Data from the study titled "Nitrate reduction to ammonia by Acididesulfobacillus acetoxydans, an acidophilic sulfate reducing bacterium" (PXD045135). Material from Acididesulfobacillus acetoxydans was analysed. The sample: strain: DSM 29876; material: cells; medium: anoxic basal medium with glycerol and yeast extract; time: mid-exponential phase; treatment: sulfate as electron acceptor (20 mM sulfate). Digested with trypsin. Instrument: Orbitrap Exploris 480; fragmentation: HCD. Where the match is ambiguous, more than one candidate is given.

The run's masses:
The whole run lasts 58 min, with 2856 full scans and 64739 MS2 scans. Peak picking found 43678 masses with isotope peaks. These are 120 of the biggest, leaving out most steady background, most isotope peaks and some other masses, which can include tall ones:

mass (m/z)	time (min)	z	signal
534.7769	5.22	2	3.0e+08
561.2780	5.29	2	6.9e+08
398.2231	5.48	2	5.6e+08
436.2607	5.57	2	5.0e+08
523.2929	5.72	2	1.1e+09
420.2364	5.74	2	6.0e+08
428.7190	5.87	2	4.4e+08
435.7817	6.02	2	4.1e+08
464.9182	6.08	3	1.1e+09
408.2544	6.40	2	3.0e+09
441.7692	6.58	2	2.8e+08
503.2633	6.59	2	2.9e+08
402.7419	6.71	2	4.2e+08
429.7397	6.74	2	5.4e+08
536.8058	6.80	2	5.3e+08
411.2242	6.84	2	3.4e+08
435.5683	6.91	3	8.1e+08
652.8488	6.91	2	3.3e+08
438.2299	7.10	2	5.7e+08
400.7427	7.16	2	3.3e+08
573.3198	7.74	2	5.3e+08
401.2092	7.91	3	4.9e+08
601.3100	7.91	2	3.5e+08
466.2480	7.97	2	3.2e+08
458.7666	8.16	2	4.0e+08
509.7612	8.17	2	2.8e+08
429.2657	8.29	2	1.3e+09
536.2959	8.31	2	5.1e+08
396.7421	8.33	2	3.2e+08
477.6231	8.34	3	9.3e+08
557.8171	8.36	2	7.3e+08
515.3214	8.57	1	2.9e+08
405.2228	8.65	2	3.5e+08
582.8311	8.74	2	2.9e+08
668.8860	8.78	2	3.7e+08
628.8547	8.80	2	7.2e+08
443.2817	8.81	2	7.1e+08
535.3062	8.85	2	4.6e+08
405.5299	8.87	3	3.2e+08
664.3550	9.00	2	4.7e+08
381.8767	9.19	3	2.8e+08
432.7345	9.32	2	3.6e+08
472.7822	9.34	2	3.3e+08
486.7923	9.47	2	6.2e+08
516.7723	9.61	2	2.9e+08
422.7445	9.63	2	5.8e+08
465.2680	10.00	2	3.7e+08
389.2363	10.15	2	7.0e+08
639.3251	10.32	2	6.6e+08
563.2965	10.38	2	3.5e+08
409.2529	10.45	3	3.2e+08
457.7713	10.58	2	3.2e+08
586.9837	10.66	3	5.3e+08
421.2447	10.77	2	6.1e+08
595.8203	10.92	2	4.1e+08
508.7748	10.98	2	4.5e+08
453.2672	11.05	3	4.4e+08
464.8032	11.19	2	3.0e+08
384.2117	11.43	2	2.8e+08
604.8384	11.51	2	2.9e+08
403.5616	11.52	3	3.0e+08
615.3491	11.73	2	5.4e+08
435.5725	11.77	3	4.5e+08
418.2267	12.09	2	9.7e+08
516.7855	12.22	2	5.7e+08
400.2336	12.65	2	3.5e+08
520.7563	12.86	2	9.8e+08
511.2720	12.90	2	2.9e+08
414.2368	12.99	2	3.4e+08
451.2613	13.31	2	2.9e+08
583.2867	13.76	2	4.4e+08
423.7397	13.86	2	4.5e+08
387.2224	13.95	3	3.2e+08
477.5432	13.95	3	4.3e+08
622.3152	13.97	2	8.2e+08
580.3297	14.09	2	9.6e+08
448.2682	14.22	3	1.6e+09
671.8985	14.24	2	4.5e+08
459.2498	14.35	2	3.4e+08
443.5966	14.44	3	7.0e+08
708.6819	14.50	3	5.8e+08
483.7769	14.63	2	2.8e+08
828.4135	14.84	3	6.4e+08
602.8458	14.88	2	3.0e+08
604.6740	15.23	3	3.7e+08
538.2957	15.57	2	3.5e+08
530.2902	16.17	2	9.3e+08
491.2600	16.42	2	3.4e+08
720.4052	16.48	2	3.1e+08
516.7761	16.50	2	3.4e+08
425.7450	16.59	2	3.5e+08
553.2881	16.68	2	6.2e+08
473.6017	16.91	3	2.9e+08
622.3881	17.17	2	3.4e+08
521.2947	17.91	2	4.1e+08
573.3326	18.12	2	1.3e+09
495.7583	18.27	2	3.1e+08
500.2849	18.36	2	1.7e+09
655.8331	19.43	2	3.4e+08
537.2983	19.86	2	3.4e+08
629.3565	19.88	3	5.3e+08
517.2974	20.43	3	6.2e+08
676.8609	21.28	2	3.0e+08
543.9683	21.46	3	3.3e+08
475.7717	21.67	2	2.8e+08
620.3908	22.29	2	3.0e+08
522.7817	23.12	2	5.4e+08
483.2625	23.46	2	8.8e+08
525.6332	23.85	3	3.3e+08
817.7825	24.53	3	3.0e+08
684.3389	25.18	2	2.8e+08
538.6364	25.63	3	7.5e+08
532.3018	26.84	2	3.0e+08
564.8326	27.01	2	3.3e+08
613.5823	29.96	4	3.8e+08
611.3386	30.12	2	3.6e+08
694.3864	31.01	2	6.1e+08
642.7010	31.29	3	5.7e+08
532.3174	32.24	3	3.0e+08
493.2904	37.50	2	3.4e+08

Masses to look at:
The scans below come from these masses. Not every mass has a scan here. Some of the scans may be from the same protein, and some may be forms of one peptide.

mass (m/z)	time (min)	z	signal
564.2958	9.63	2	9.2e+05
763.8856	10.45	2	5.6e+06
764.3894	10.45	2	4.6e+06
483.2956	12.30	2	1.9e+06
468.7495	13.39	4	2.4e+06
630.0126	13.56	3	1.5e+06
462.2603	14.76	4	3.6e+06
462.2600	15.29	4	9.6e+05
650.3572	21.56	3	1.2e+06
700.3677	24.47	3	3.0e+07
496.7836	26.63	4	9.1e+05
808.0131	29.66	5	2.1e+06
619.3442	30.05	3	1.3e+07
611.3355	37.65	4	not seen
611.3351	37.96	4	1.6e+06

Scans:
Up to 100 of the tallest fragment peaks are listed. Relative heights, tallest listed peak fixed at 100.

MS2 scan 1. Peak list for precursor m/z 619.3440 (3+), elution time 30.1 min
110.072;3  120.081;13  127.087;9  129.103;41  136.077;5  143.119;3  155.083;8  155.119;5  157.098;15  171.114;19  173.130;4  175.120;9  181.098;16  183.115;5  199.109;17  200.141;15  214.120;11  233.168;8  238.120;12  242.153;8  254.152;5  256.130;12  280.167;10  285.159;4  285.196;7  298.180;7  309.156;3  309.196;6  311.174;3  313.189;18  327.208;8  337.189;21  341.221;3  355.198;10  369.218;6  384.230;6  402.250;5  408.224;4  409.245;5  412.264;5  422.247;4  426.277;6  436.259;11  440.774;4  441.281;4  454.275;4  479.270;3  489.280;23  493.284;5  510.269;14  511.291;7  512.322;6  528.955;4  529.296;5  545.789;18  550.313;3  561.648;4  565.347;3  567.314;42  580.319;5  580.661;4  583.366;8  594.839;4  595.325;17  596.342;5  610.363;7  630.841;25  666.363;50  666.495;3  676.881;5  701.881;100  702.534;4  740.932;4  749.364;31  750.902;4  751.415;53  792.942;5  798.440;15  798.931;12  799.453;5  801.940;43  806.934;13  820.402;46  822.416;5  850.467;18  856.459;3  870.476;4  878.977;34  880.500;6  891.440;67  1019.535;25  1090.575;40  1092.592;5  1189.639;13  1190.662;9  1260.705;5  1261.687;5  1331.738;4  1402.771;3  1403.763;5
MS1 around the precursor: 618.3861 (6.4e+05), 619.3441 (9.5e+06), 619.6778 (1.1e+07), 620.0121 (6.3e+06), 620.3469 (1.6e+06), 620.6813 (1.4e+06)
Rank 1: VGPTVAAAVAKAAMESGVAR - 99%
Annotation:
internal GP-CO	127.087
a2	129.103
internal VA-CO	143.119
internal GP	155.083
b2	157.098
internal VA	171.114
y1	175.120
internal PT-H2O	181.098
internal PT	199.109
internal AK	200.141
internal AAA	214.120
internal GPT-H2O	238.120
internal VAA	242.153
b3	254.152
internal GPT	256.130
internal PTV-H2O	280.167
internal PTV	298.180
internal VAAA	313.189
b4-H2O	337.189
b4	355.198
internal PTVA	369.218
y4	402.250
b5-H2O	436.259
y5	489.280
y10++	510.269
internal PTVAAA	511.291
y11++	545.789
y18+++	567.314
y12++	595.325
b7	596.342
y13++	630.841
y14++	666.363
y15++	701.881
y7	749.364
y16++	751.415
y17++	801.940
y8	820.402
y18++	850.467
y19++	878.977
y9	891.440
y10	1019.535
y11	1090.575
y12	1189.639

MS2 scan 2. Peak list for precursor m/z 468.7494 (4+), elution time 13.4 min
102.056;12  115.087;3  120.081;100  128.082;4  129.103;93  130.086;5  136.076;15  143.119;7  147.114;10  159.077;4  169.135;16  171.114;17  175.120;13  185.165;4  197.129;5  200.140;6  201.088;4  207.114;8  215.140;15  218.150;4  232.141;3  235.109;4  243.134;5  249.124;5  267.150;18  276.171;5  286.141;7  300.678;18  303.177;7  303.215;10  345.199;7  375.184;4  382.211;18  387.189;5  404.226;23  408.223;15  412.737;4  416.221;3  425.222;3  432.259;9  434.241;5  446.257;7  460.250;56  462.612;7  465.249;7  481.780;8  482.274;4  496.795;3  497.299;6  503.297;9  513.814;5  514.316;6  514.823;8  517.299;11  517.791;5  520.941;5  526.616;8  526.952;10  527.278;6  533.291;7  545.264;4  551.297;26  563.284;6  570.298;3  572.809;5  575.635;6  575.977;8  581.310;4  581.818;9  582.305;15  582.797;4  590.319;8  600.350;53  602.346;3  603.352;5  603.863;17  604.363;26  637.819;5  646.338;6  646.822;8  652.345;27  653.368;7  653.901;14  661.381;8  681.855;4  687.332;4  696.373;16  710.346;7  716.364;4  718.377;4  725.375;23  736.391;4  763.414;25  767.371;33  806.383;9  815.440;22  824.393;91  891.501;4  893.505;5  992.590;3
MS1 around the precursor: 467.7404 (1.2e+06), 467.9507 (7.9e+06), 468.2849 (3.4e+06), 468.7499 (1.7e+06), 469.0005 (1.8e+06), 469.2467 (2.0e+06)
Rank 1: FFKSAEEAAKYPAEKR - 99%
Annotation:
immonium E	102.056
immonium F	120.081
immonium Y	136.076
y1	175.120
a2	267.150
y5++	300.678
y2	303.215
y9+++	345.199
y6++	382.211
y3	432.259
internal FKSA	434.241
y7++	446.257
y8++	481.780
y4	503.297
y9++	517.299
y14+++	526.616
y14+++ M+1	526.952
y10-H2O++	572.809
y15+++	575.635
b5	581.310
y10++	581.818
y5	600.350
y11-NH3++	637.819
y11++	646.338
y12++	681.855
b6	710.346
y13-H2O++	716.364
y13++	725.375
y6	763.414
y7	891.501
Apparently also in the isolation window: IGDTFTAGR [z=2] - b2 171.114, y2 232.141, b3 286.141, y3 303.177, b4 387.189, y4 404.226, y5 551.297, y6 652.345, y7 767.371, y8 824.393

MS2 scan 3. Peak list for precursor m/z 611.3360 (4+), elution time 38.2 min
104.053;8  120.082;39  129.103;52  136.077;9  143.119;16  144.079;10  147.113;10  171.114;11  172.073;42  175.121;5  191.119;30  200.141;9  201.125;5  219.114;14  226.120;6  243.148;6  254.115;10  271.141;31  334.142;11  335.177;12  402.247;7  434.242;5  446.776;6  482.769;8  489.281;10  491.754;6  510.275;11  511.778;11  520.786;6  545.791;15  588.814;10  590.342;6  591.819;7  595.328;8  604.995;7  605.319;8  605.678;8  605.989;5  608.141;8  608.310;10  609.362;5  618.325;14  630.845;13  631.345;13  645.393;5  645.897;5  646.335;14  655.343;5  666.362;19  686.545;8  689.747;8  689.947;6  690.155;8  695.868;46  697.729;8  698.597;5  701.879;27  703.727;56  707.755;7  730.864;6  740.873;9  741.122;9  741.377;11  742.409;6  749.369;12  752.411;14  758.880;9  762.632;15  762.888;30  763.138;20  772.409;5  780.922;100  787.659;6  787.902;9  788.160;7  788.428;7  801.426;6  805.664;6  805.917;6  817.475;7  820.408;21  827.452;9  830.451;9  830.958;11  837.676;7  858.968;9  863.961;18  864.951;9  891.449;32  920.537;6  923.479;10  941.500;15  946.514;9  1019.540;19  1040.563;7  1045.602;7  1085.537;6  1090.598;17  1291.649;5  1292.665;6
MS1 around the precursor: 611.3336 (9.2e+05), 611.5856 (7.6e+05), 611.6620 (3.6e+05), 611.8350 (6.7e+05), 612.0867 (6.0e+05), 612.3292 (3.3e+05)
Against scan 1, the neutral mass is about 586.30 Da heavier. Recurring here: scan 1's y9, y10, y10++, y11++, y12++, y13++, y14++ and y15++. Moved by the same mass: scan 1's b4 to 941.500 (b9 here).
Rank 1: AFDPRVGPTVAAAVAKAAMESGVAR - 99%
Annotation:
immonium M	104.053
immonium F	120.082
y1	175.121
a2	191.119
b2	219.114
b3	334.142
b6-NH3++	335.177
y4	402.247
y5	489.281
y10++	510.275
b10-H2O++	511.778
b10++	520.786
y11++	545.791
b12++	591.819
y12++	595.328
y6	618.325
y13++	630.845
y13++ M+1	631.345
y14++	666.362
y15++	701.879
y22+++	703.727
y16-H2O++	742.409
y7	749.369
y8	820.408
y9	891.449
b9-H2O	923.479
b9	941.500
y10	1019.540
b10	1040.563

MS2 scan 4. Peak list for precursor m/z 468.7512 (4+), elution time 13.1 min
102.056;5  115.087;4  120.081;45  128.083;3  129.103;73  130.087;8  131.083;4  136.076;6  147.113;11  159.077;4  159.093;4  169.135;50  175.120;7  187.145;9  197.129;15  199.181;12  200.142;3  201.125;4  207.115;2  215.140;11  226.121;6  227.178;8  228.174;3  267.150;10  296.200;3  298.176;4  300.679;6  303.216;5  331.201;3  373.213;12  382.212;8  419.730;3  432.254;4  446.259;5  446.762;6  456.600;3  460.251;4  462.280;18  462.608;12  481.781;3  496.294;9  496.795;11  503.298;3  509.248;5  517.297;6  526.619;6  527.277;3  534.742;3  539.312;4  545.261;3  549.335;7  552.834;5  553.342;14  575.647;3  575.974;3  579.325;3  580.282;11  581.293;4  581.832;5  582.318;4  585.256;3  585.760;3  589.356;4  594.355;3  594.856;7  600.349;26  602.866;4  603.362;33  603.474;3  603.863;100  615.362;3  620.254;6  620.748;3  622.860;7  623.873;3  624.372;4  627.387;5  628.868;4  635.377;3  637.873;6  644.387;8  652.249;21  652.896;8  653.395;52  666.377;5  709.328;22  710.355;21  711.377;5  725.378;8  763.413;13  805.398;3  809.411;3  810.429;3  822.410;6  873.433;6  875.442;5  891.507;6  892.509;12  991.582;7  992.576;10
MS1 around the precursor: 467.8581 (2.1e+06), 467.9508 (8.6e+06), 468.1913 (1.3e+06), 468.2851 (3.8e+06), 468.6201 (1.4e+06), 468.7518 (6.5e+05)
Same precursor as scan 2 and at about the same time. Shared peaks include that scan's y6++, y7, y7++, y8++, y9++, y13++, y14+++ and y15+++.
Rank 1: FFKSAEEAAKYPAEKR - 99%
Annotation:
immonium E	102.056
immonium F	120.081
immonium Y	136.076
y1	175.120
a2	267.150
y5++	300.679
y2	303.216
y6++	382.212
y3	432.254
y7++	446.259
y7++ M+1	446.762
y8++	481.781
y4	503.298
y9++	517.297
y14+++	526.619
y15+++	575.647
y5	600.349
b6	710.355
y13++	725.378
y6	763.413
y7	891.507

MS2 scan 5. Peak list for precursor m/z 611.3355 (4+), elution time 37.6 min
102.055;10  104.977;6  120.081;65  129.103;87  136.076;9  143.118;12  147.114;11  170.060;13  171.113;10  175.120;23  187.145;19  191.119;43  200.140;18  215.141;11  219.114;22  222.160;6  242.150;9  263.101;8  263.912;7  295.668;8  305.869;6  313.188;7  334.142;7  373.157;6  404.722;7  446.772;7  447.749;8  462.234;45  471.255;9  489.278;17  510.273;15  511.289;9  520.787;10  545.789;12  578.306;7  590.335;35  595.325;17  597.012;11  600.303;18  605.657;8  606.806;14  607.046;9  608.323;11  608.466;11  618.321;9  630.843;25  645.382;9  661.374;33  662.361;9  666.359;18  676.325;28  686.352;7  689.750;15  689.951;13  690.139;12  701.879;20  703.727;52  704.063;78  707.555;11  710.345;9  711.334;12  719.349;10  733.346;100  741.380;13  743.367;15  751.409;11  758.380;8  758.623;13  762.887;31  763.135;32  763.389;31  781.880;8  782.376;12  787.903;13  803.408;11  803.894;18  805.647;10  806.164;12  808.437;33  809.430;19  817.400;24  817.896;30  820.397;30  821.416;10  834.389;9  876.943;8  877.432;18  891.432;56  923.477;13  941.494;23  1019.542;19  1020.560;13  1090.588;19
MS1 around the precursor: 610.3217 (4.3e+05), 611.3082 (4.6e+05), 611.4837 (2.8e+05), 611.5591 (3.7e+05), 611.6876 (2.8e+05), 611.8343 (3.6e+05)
Same precursor as scan 3. Recurring here: scan 3's y10, y10++, y11++, y12++, y13++, y14++, y15++ and y22+++.
Rank 1: AFDPRVGPTVAAAVAKAAMESGVAR - 99%
Annotation:
immonium E	102.055
immonium F	120.081
y1	175.120
a2	191.119
b2	219.114
internal VAA	242.150
internal VAAA	313.188
b3	334.142
b9-H2O++	462.234
b9++	471.255
y5	489.278
y10++	510.273
internal PTVAAA	511.289
b10++	520.787
y11++	545.789
y12++	595.325
y6-H2O	600.303
y6	618.321
y13++	630.843
y14++	666.359
b6	686.352
y15++	701.879
y22+++	703.727
y22+++ M+1	704.063
y16++	751.409
y8	820.397
y9	891.432
b9-H2O	923.477
b9	941.494
y10	1019.542
y11	1090.588

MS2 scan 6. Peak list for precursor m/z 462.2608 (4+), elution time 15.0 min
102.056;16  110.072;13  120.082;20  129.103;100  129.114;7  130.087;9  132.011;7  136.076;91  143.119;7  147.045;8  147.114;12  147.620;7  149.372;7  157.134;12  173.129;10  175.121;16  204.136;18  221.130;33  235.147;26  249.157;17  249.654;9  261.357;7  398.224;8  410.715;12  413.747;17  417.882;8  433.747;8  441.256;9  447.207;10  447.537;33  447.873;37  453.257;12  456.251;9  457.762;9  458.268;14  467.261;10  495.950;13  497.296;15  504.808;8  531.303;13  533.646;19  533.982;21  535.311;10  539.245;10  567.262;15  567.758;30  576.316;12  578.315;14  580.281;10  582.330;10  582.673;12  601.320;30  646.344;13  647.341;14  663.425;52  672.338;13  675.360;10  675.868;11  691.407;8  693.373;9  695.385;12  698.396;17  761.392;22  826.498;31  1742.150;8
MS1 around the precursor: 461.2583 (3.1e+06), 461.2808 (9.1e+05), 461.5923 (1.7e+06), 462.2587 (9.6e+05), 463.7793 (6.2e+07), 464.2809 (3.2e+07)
Rank 1: SLREDALKLHADHRGK - 90%
Annotation:
immonium E	102.056
immonium H	110.072
y1-H2O	129.103
immonium R	129.114
y1-NH3	130.087
y1	147.114
a2	173.129
y2	204.136
y4++	249.157
y7++	410.715
precursor-H2O++++	457.762
y8++	467.261
y4	497.296
b9-H2O++	504.808
y9++	531.303
b10++	582.330
b6	672.338
b12++	675.360

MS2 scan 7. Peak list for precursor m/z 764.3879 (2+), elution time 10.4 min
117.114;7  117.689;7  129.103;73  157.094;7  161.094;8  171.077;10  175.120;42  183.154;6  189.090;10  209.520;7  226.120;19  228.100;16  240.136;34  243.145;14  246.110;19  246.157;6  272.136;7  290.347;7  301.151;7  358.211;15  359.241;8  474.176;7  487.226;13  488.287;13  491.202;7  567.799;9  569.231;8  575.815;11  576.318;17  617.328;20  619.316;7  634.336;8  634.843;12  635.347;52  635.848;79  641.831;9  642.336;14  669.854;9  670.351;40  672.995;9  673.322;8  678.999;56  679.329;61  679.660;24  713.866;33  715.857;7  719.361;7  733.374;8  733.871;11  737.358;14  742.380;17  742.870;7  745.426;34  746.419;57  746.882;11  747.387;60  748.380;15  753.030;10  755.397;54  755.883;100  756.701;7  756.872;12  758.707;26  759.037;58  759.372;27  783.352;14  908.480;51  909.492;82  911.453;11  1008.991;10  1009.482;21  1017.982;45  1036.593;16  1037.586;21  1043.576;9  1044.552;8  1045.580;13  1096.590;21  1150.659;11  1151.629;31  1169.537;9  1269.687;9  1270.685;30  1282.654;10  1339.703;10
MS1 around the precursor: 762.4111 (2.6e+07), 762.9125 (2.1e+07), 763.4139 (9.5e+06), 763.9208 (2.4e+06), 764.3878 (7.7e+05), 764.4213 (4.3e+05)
Rank 1: TSGMN(deam)KYKEEIAR - 90%
Annotation:
a2	161.094
b2-H2O	171.077
y1	175.120
b2	189.090
b3-H2O	228.100
b3	246.110
y2	246.157
y3	359.241
y4	488.287
y9-NH3++	567.799
y9++	576.318
y5	617.328
y10++	641.831
y10++ M+1	642.336
y12++	713.866
y6	745.426
y7	908.480
y8	1036.593
y10	1282.654

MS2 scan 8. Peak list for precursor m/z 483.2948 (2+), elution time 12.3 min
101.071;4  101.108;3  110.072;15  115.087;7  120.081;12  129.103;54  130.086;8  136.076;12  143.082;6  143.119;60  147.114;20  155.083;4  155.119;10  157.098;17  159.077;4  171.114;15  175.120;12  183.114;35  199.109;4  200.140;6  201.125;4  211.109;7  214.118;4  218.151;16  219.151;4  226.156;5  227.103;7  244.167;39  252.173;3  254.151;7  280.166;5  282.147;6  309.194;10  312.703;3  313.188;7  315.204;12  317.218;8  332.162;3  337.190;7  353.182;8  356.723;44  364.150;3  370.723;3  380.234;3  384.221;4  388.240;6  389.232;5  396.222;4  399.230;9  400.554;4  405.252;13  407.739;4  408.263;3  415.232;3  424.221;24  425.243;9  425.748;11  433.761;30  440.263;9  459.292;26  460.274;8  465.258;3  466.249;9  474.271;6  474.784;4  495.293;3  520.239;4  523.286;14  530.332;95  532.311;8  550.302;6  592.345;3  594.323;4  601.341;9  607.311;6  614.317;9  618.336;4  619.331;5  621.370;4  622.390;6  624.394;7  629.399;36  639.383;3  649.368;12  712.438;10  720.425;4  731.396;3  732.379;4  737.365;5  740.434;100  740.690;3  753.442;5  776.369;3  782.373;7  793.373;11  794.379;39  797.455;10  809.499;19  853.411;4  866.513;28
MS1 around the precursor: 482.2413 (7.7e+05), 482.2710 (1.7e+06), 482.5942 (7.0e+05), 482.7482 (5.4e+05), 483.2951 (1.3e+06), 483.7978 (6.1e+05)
Compared with scan 1, the neutral mass is about 890.44 Da lighter. The peaks in common include that scan's b2 and b3. Shifted by that mass, divided by the ion's charge: scan 1's y17++ to 356.723 (y8++ here), y18++ to 405.252 (y9++ here), y19++ to 433.761 (y10++ here).
Rank 1: VGPT(-h2o)VAAAVAK - 90%
Annotation:
immonium K	101.108
a2	129.103
y1-NH3	130.086
y1	147.114
b2	157.098
y2-H2O	200.140
y2-NH3	201.125
internal AAA	214.118
y2	218.151
a3	226.156
b3	254.151
internal PT(-h2o)V	280.166
a4	309.194
internal VAAA	313.188
y7++	315.204
y3	317.218
b4	337.190
y8++	356.723
y9++	405.252
y10-NH3++	425.243
y10++	433.761
y5	459.292
precursor-NH3++	474.784
y6	530.332
y7	629.399
b8	649.368
y8	712.438
y9	809.499
y10	866.513

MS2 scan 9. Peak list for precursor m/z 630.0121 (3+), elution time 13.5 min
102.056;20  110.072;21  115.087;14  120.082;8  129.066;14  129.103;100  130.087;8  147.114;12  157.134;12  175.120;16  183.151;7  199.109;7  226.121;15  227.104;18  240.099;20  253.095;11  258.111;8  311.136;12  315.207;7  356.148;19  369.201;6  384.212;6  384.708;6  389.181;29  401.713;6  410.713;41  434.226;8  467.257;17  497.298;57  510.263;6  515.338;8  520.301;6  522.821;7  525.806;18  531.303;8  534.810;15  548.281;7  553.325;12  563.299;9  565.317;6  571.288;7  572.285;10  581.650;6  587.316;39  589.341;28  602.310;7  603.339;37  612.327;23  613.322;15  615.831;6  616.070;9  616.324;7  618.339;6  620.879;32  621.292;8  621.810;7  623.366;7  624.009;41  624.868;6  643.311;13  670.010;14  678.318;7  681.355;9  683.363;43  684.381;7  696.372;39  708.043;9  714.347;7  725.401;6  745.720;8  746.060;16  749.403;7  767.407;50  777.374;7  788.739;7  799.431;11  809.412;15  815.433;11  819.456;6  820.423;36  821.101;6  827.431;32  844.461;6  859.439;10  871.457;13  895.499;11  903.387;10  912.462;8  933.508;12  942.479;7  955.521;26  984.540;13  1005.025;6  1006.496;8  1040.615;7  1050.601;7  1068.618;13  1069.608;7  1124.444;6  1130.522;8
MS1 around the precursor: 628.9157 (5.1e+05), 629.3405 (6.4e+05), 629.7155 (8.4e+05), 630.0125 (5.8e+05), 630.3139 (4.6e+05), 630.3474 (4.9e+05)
Relative to scan 6, this peptide measures about 42.00 Da heavier. Shared peaks include that scan's y1, y4, y7++, y8++ and y9++. Shifted by that mass, divided by the ion's charge: scan 6's b6 to 714.347, b10++ to 603.339, b12++ to 696.372.
Rank 1: (ac)-SLREDALKLHADHRGK - 99%
Annotation:
a1	102.056
immonium H	110.072
y1-H2O	129.103
y1-NH3	130.087
y1	147.114
internal DH	253.095
y7-H2O++	401.713
y7++	410.713
y8++	467.257
y4	497.298
b9-H2O++	525.806
y9++	531.303
b9++	534.810
b10++	603.339
y5	612.327
y11++	623.366
precursor-H2O+++	624.009
b5	643.311
y6	683.363
b12++	696.372
b6	714.347
a7	799.431
y7	820.423
b7	827.431
b15++	871.457
y8	933.508
b8	955.521
a9	1040.615
b9-H2O	1050.601
b9	1068.618

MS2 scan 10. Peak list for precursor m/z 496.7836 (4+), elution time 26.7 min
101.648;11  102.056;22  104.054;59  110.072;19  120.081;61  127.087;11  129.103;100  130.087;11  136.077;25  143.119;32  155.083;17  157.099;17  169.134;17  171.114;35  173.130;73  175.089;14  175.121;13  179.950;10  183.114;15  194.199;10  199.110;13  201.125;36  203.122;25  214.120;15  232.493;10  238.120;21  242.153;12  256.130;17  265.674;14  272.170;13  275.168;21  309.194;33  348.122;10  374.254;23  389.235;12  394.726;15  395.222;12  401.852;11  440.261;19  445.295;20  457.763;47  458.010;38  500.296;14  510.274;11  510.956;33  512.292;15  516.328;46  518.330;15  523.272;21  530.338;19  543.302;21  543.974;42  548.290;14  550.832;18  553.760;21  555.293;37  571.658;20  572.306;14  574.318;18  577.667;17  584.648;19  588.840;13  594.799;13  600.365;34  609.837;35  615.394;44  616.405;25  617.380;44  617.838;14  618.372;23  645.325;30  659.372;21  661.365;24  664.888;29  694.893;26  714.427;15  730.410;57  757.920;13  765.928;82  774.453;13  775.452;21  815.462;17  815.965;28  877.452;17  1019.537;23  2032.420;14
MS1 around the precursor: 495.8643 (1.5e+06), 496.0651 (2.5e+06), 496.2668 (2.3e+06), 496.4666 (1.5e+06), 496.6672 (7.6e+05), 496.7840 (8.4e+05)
Compared with scan 1, the neutral mass is about 128.10 Da heavier. Recurring here: that scan's b2. Shifted by that mass, divided by the ion's charge: that scan's y4 to 530.338 (y5 here), y5 to 617.380 (y6 here), y7 to 877.452 (y8 here), y9 to 1019.537 (y10 here), y10++ to 574.318 (y11++ here).
Rank 1: VGPTVAAAVAKAAMESGVARK - 99%
Annotation:
immonium E	102.056
immonium M	104.054
a2	129.103
y1-NH3	130.087
b2	157.099
internal AAA	214.120
internal GPT-H2O	238.120
internal VAA	242.153
internal GPT	256.130
y5++	265.674
y6++	309.194
internal MES	348.122
y3	374.254
y19++++	457.763
y19++++ M+1	458.010
y10++	510.274
y16+++	510.956
y5	530.338
y17+++	543.974
y11++	574.318
y18+++	577.667
y12++	609.837
y6	617.380
y13++	659.372
y14++	694.893
y15++	730.410
y16++	765.928
y17++	815.462
y17++ M+1	815.965
y8	877.452
y10	1019.537

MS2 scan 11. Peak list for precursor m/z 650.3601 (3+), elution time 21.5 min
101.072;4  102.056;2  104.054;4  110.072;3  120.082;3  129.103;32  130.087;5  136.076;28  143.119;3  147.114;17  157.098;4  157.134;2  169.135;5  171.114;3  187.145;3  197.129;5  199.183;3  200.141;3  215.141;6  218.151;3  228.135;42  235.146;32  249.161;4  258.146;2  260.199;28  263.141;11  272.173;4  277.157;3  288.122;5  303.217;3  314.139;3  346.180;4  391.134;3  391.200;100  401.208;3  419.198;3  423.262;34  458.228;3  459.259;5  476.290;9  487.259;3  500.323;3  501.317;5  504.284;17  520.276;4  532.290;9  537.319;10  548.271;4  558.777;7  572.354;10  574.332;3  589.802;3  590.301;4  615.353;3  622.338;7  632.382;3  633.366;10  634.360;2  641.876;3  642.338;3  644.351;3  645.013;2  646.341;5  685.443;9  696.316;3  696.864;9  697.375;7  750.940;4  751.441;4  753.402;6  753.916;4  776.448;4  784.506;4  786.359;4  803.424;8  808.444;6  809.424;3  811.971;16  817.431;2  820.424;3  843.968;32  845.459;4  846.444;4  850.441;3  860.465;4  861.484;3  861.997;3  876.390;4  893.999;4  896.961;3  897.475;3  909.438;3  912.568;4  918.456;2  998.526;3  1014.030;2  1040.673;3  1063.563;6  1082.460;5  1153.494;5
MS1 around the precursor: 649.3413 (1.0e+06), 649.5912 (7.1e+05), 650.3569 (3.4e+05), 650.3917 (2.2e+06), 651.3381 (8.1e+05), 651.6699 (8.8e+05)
Rank 1: YVADM(ox)ELAKQVLATKPR - 99%
Annotation:
immonium Q	101.072
immonium E	102.056
immonium M	104.054
immonium Y	136.076
a2	235.146
b2	263.141
y2	272.173
y4	501.317
y5	572.354
precursor-H2O+++	644.351
y6	685.443
y13++	750.940
y13++ M+1	751.441
y14-CH4SO++	776.448
y7	784.506
y14++	808.444
y15-CH4SO++	811.971
y15++	843.968
y8	912.568
y9	1040.673

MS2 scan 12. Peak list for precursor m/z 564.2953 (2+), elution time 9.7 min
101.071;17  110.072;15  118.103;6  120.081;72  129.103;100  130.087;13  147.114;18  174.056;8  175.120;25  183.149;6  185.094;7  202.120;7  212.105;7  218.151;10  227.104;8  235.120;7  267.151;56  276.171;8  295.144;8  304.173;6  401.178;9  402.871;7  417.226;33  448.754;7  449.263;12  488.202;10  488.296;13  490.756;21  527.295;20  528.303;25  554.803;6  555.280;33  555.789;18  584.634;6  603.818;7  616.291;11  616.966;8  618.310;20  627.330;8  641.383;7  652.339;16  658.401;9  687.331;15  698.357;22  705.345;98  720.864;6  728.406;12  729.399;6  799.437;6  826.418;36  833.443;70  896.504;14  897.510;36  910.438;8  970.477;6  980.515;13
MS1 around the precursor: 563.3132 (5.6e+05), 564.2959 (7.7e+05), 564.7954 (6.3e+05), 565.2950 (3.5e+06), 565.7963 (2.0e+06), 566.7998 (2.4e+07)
Rank 1: FFKSAEEAAK - 99%
Annotation:
immonium F	120.081
y1-H2O	129.103
y1-NH3	130.087
y1	147.114
y2	218.151
a2	267.151
internal FK	276.171
b2	295.144
y8++	417.226
y9++	490.756
precursor-H2O++	555.280
precursor-NH3++	555.789
y6	618.310
y7-H2O	687.331
y7	705.345
y8	833.443
b8	910.438
y9	980.515

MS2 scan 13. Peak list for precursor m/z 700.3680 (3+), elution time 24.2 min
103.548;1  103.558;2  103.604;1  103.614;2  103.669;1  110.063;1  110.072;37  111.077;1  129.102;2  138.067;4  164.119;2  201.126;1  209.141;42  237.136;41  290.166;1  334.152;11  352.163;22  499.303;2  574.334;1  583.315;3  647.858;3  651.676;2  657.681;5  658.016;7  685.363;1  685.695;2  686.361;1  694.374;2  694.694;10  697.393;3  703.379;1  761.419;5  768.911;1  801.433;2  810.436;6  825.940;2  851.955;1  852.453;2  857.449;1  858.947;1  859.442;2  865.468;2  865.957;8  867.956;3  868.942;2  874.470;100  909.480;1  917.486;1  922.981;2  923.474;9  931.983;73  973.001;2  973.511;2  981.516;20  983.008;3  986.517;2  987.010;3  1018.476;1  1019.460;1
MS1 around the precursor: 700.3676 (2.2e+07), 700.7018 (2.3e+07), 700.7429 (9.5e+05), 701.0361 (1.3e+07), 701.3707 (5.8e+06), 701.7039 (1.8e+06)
Rank 1: HVDPEQVAQHVRELTGRQ - 99%
Annotation:
immonium H	110.072
immonium H M+1	111.077
a2	209.141
b2	237.136
b3-H2O	334.152
b3	352.163
y5	574.334
y15+++	583.315
y11++	647.858
y6-H2O	685.363
precursor-NH3+++	694.694
y12++	697.393
y6	703.379
y13++	761.419
y14++	825.940
y15-H2O++	865.468
y15-NH3++	865.957
y15++	874.470
y16-H2O++	922.981
y16-NH3++	923.474
y16++	931.983
y17-NH3++	973.001
y17-NH3++ M+1	973.511
y17++	981.516

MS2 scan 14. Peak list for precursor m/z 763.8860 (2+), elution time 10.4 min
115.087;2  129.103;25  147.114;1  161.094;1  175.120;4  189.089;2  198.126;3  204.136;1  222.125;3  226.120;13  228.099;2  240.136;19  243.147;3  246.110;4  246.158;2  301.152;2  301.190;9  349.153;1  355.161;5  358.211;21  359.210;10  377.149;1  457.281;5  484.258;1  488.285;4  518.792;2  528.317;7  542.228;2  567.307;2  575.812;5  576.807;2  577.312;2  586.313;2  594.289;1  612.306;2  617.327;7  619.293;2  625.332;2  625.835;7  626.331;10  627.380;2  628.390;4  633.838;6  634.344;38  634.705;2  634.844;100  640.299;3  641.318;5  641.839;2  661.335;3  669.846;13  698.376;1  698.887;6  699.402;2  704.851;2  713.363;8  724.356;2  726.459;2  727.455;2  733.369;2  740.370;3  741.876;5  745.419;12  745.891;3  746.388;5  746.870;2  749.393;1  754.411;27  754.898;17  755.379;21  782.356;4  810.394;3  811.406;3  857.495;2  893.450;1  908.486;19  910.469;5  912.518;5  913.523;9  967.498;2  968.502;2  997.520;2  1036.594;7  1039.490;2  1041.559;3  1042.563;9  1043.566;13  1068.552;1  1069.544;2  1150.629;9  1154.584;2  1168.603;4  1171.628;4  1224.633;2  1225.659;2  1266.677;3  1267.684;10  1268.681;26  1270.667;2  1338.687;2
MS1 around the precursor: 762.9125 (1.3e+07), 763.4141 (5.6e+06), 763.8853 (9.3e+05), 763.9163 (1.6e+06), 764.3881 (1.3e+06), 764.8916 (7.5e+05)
Against scan 7, this peptide measures about 1.00 Da lighter. Recurring here: scan 7's b3, y1, y2, y4, y5, y6, y7 and y8. Moved by the same mass, divided by the ion's charge: scan 7's y9++ to 575.812, y12++ to 713.363.
Rank 1: TSGMNKYKEEIAR - 99%
Annotation:
a2	161.094
y1	175.120
b2	189.089
b3-H2O	228.099
b3	246.110
y2	246.158
a4	349.153
b4	377.149
y4	488.285
y8++	518.792
y9-NH3++	567.307
y9++	575.812
y5	617.327
b6	619.293
b11++	641.318
y11-NH3++	661.335
y11++	669.846
y12-NH3++	704.851
y12++	713.363
y6	745.419
precursor-NH3++	755.379
b7	782.356
y7	908.486
y8	1036.594
b9	1039.490
y9	1150.629
y11	1338.687
Apparently also in the isolation window: EKPQEGEVVAVGPGK [z=2] - y1 147.114, y2 204.136, y3 301.190, y4 358.211, y5 457.281, y6 528.317, y7 627.380, y10 912.518, y11 1041.559, y13 1266.677

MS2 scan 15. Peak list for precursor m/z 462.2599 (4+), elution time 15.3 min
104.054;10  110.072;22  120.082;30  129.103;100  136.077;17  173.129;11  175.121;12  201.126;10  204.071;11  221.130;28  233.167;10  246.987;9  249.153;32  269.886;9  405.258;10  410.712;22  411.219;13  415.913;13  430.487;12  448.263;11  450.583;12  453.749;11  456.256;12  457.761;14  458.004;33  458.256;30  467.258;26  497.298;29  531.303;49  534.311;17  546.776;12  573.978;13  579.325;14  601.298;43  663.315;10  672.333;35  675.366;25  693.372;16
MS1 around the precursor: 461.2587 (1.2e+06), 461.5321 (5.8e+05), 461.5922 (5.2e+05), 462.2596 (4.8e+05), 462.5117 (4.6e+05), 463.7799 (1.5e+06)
Same precursor as scan 6 and at about the same time. Recurring here: scan 6's b6, b12++, y4, y4++, y7++, y8++ and y9++.
Rank 1: SLREDALKLHADHRGK - 90%
Annotation:
immonium H	110.072
y1-H2O	129.103
a2	173.129
b2	201.126
y4++	249.153
y7++	410.712
y11+++	415.913
b12+++	450.583
precursor-H2O++++	457.761
precursor-NH3++++	458.004
y8-H2O++	458.256
y8++	467.258
y4	497.298
y9++	531.303
b5	601.298
b6	672.333
b12++	675.366

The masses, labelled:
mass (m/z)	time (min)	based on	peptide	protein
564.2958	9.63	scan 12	FFKSAEEAAK	Uncharacterized ArCR, COG2043 (A0A8S0Y2D8)
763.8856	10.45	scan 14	TSGMNKYKEEIAR	Malate dehydrogenase (Oxaloacetate-decarboxylating) (A0A8S0XCG2)
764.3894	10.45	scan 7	TSGMN(deam)KYKEEIAR	Malate dehydrogenase (Oxaloacetate-decarboxylating) (A0A8S0XCG2)
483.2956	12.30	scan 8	VGPT(-h2o)VAAAVAK	Malate dehydrogenase (Oxaloacetate-decarboxylating) (A0A8S0XCG2)
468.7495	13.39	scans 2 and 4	FFKSAEEAAKYPAEKR	Uncharacterized ArCR, COG2043 (A0A8S0Y2D8)
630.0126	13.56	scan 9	(ac)-SLREDALKLHADHRGK	Malate dehydrogenase (Oxaloacetate-decarboxylating) (A0A8S0XCG2)
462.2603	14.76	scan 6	SLREDALKLHADHRGK	Malate dehydrogenase (Oxaloacetate-decarboxylating) (A0A8S0XCG2)
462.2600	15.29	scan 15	SLREDALKLHADHRGK	Malate dehydrogenase (Oxaloacetate-decarboxylating) (A0A8S0XCG2)
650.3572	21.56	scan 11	YVADM(ox)ELAKQVLATKPR	Uncharacterized ArCR, COG2043 (A0A8S0Y2D8)
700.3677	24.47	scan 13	HVDPEQVAQHVRELTGRQ	Malate dehydrogenase (Oxaloacetate-decarboxylating) (A0A8S0XCG2)
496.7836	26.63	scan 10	VGPTVAAAVAKAAMESGVARK	Malate dehydrogenase (Oxaloacetate-decarboxylating) (A0A8S0XCG2)
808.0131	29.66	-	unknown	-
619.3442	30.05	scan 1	VGPTVAAAVAKAAMESGVAR	Malate dehydrogenase (Oxaloacetate-decarboxylating) (A0A8S0XCG2)
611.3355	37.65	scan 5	AFDPRVGPTVAAAVAKAAMESGVAR	Malate dehydrogenase (Oxaloacetate-decarboxylating) (A0A8S0XCG2)
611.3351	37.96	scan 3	AFDPRVGPTVAAAVAKAAMESGVAR	Malate dehydrogenase (Oxaloacetate-decarboxylating) (A0A8S0XCG2)

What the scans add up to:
- Scans 1, 3, 5, 6, 7, 8, 9, 10, 13, 14 and 15: 7 peptides of Malate dehydrogenase (Oxaloacetate-decarboxylating) (DEACI_2825, A0A8S0XCG2). These scans cover residues 2-17, 225-237 and 366-409 of its 409 residues.
- Scans 2, 4, 11 and 12: 3 peptides of Uncharacterized ArCR, COG2043 (DEACI_1328, A0A8S0Y2D8). These scans cover residues 32-47 and 100-116 of its 261 residues.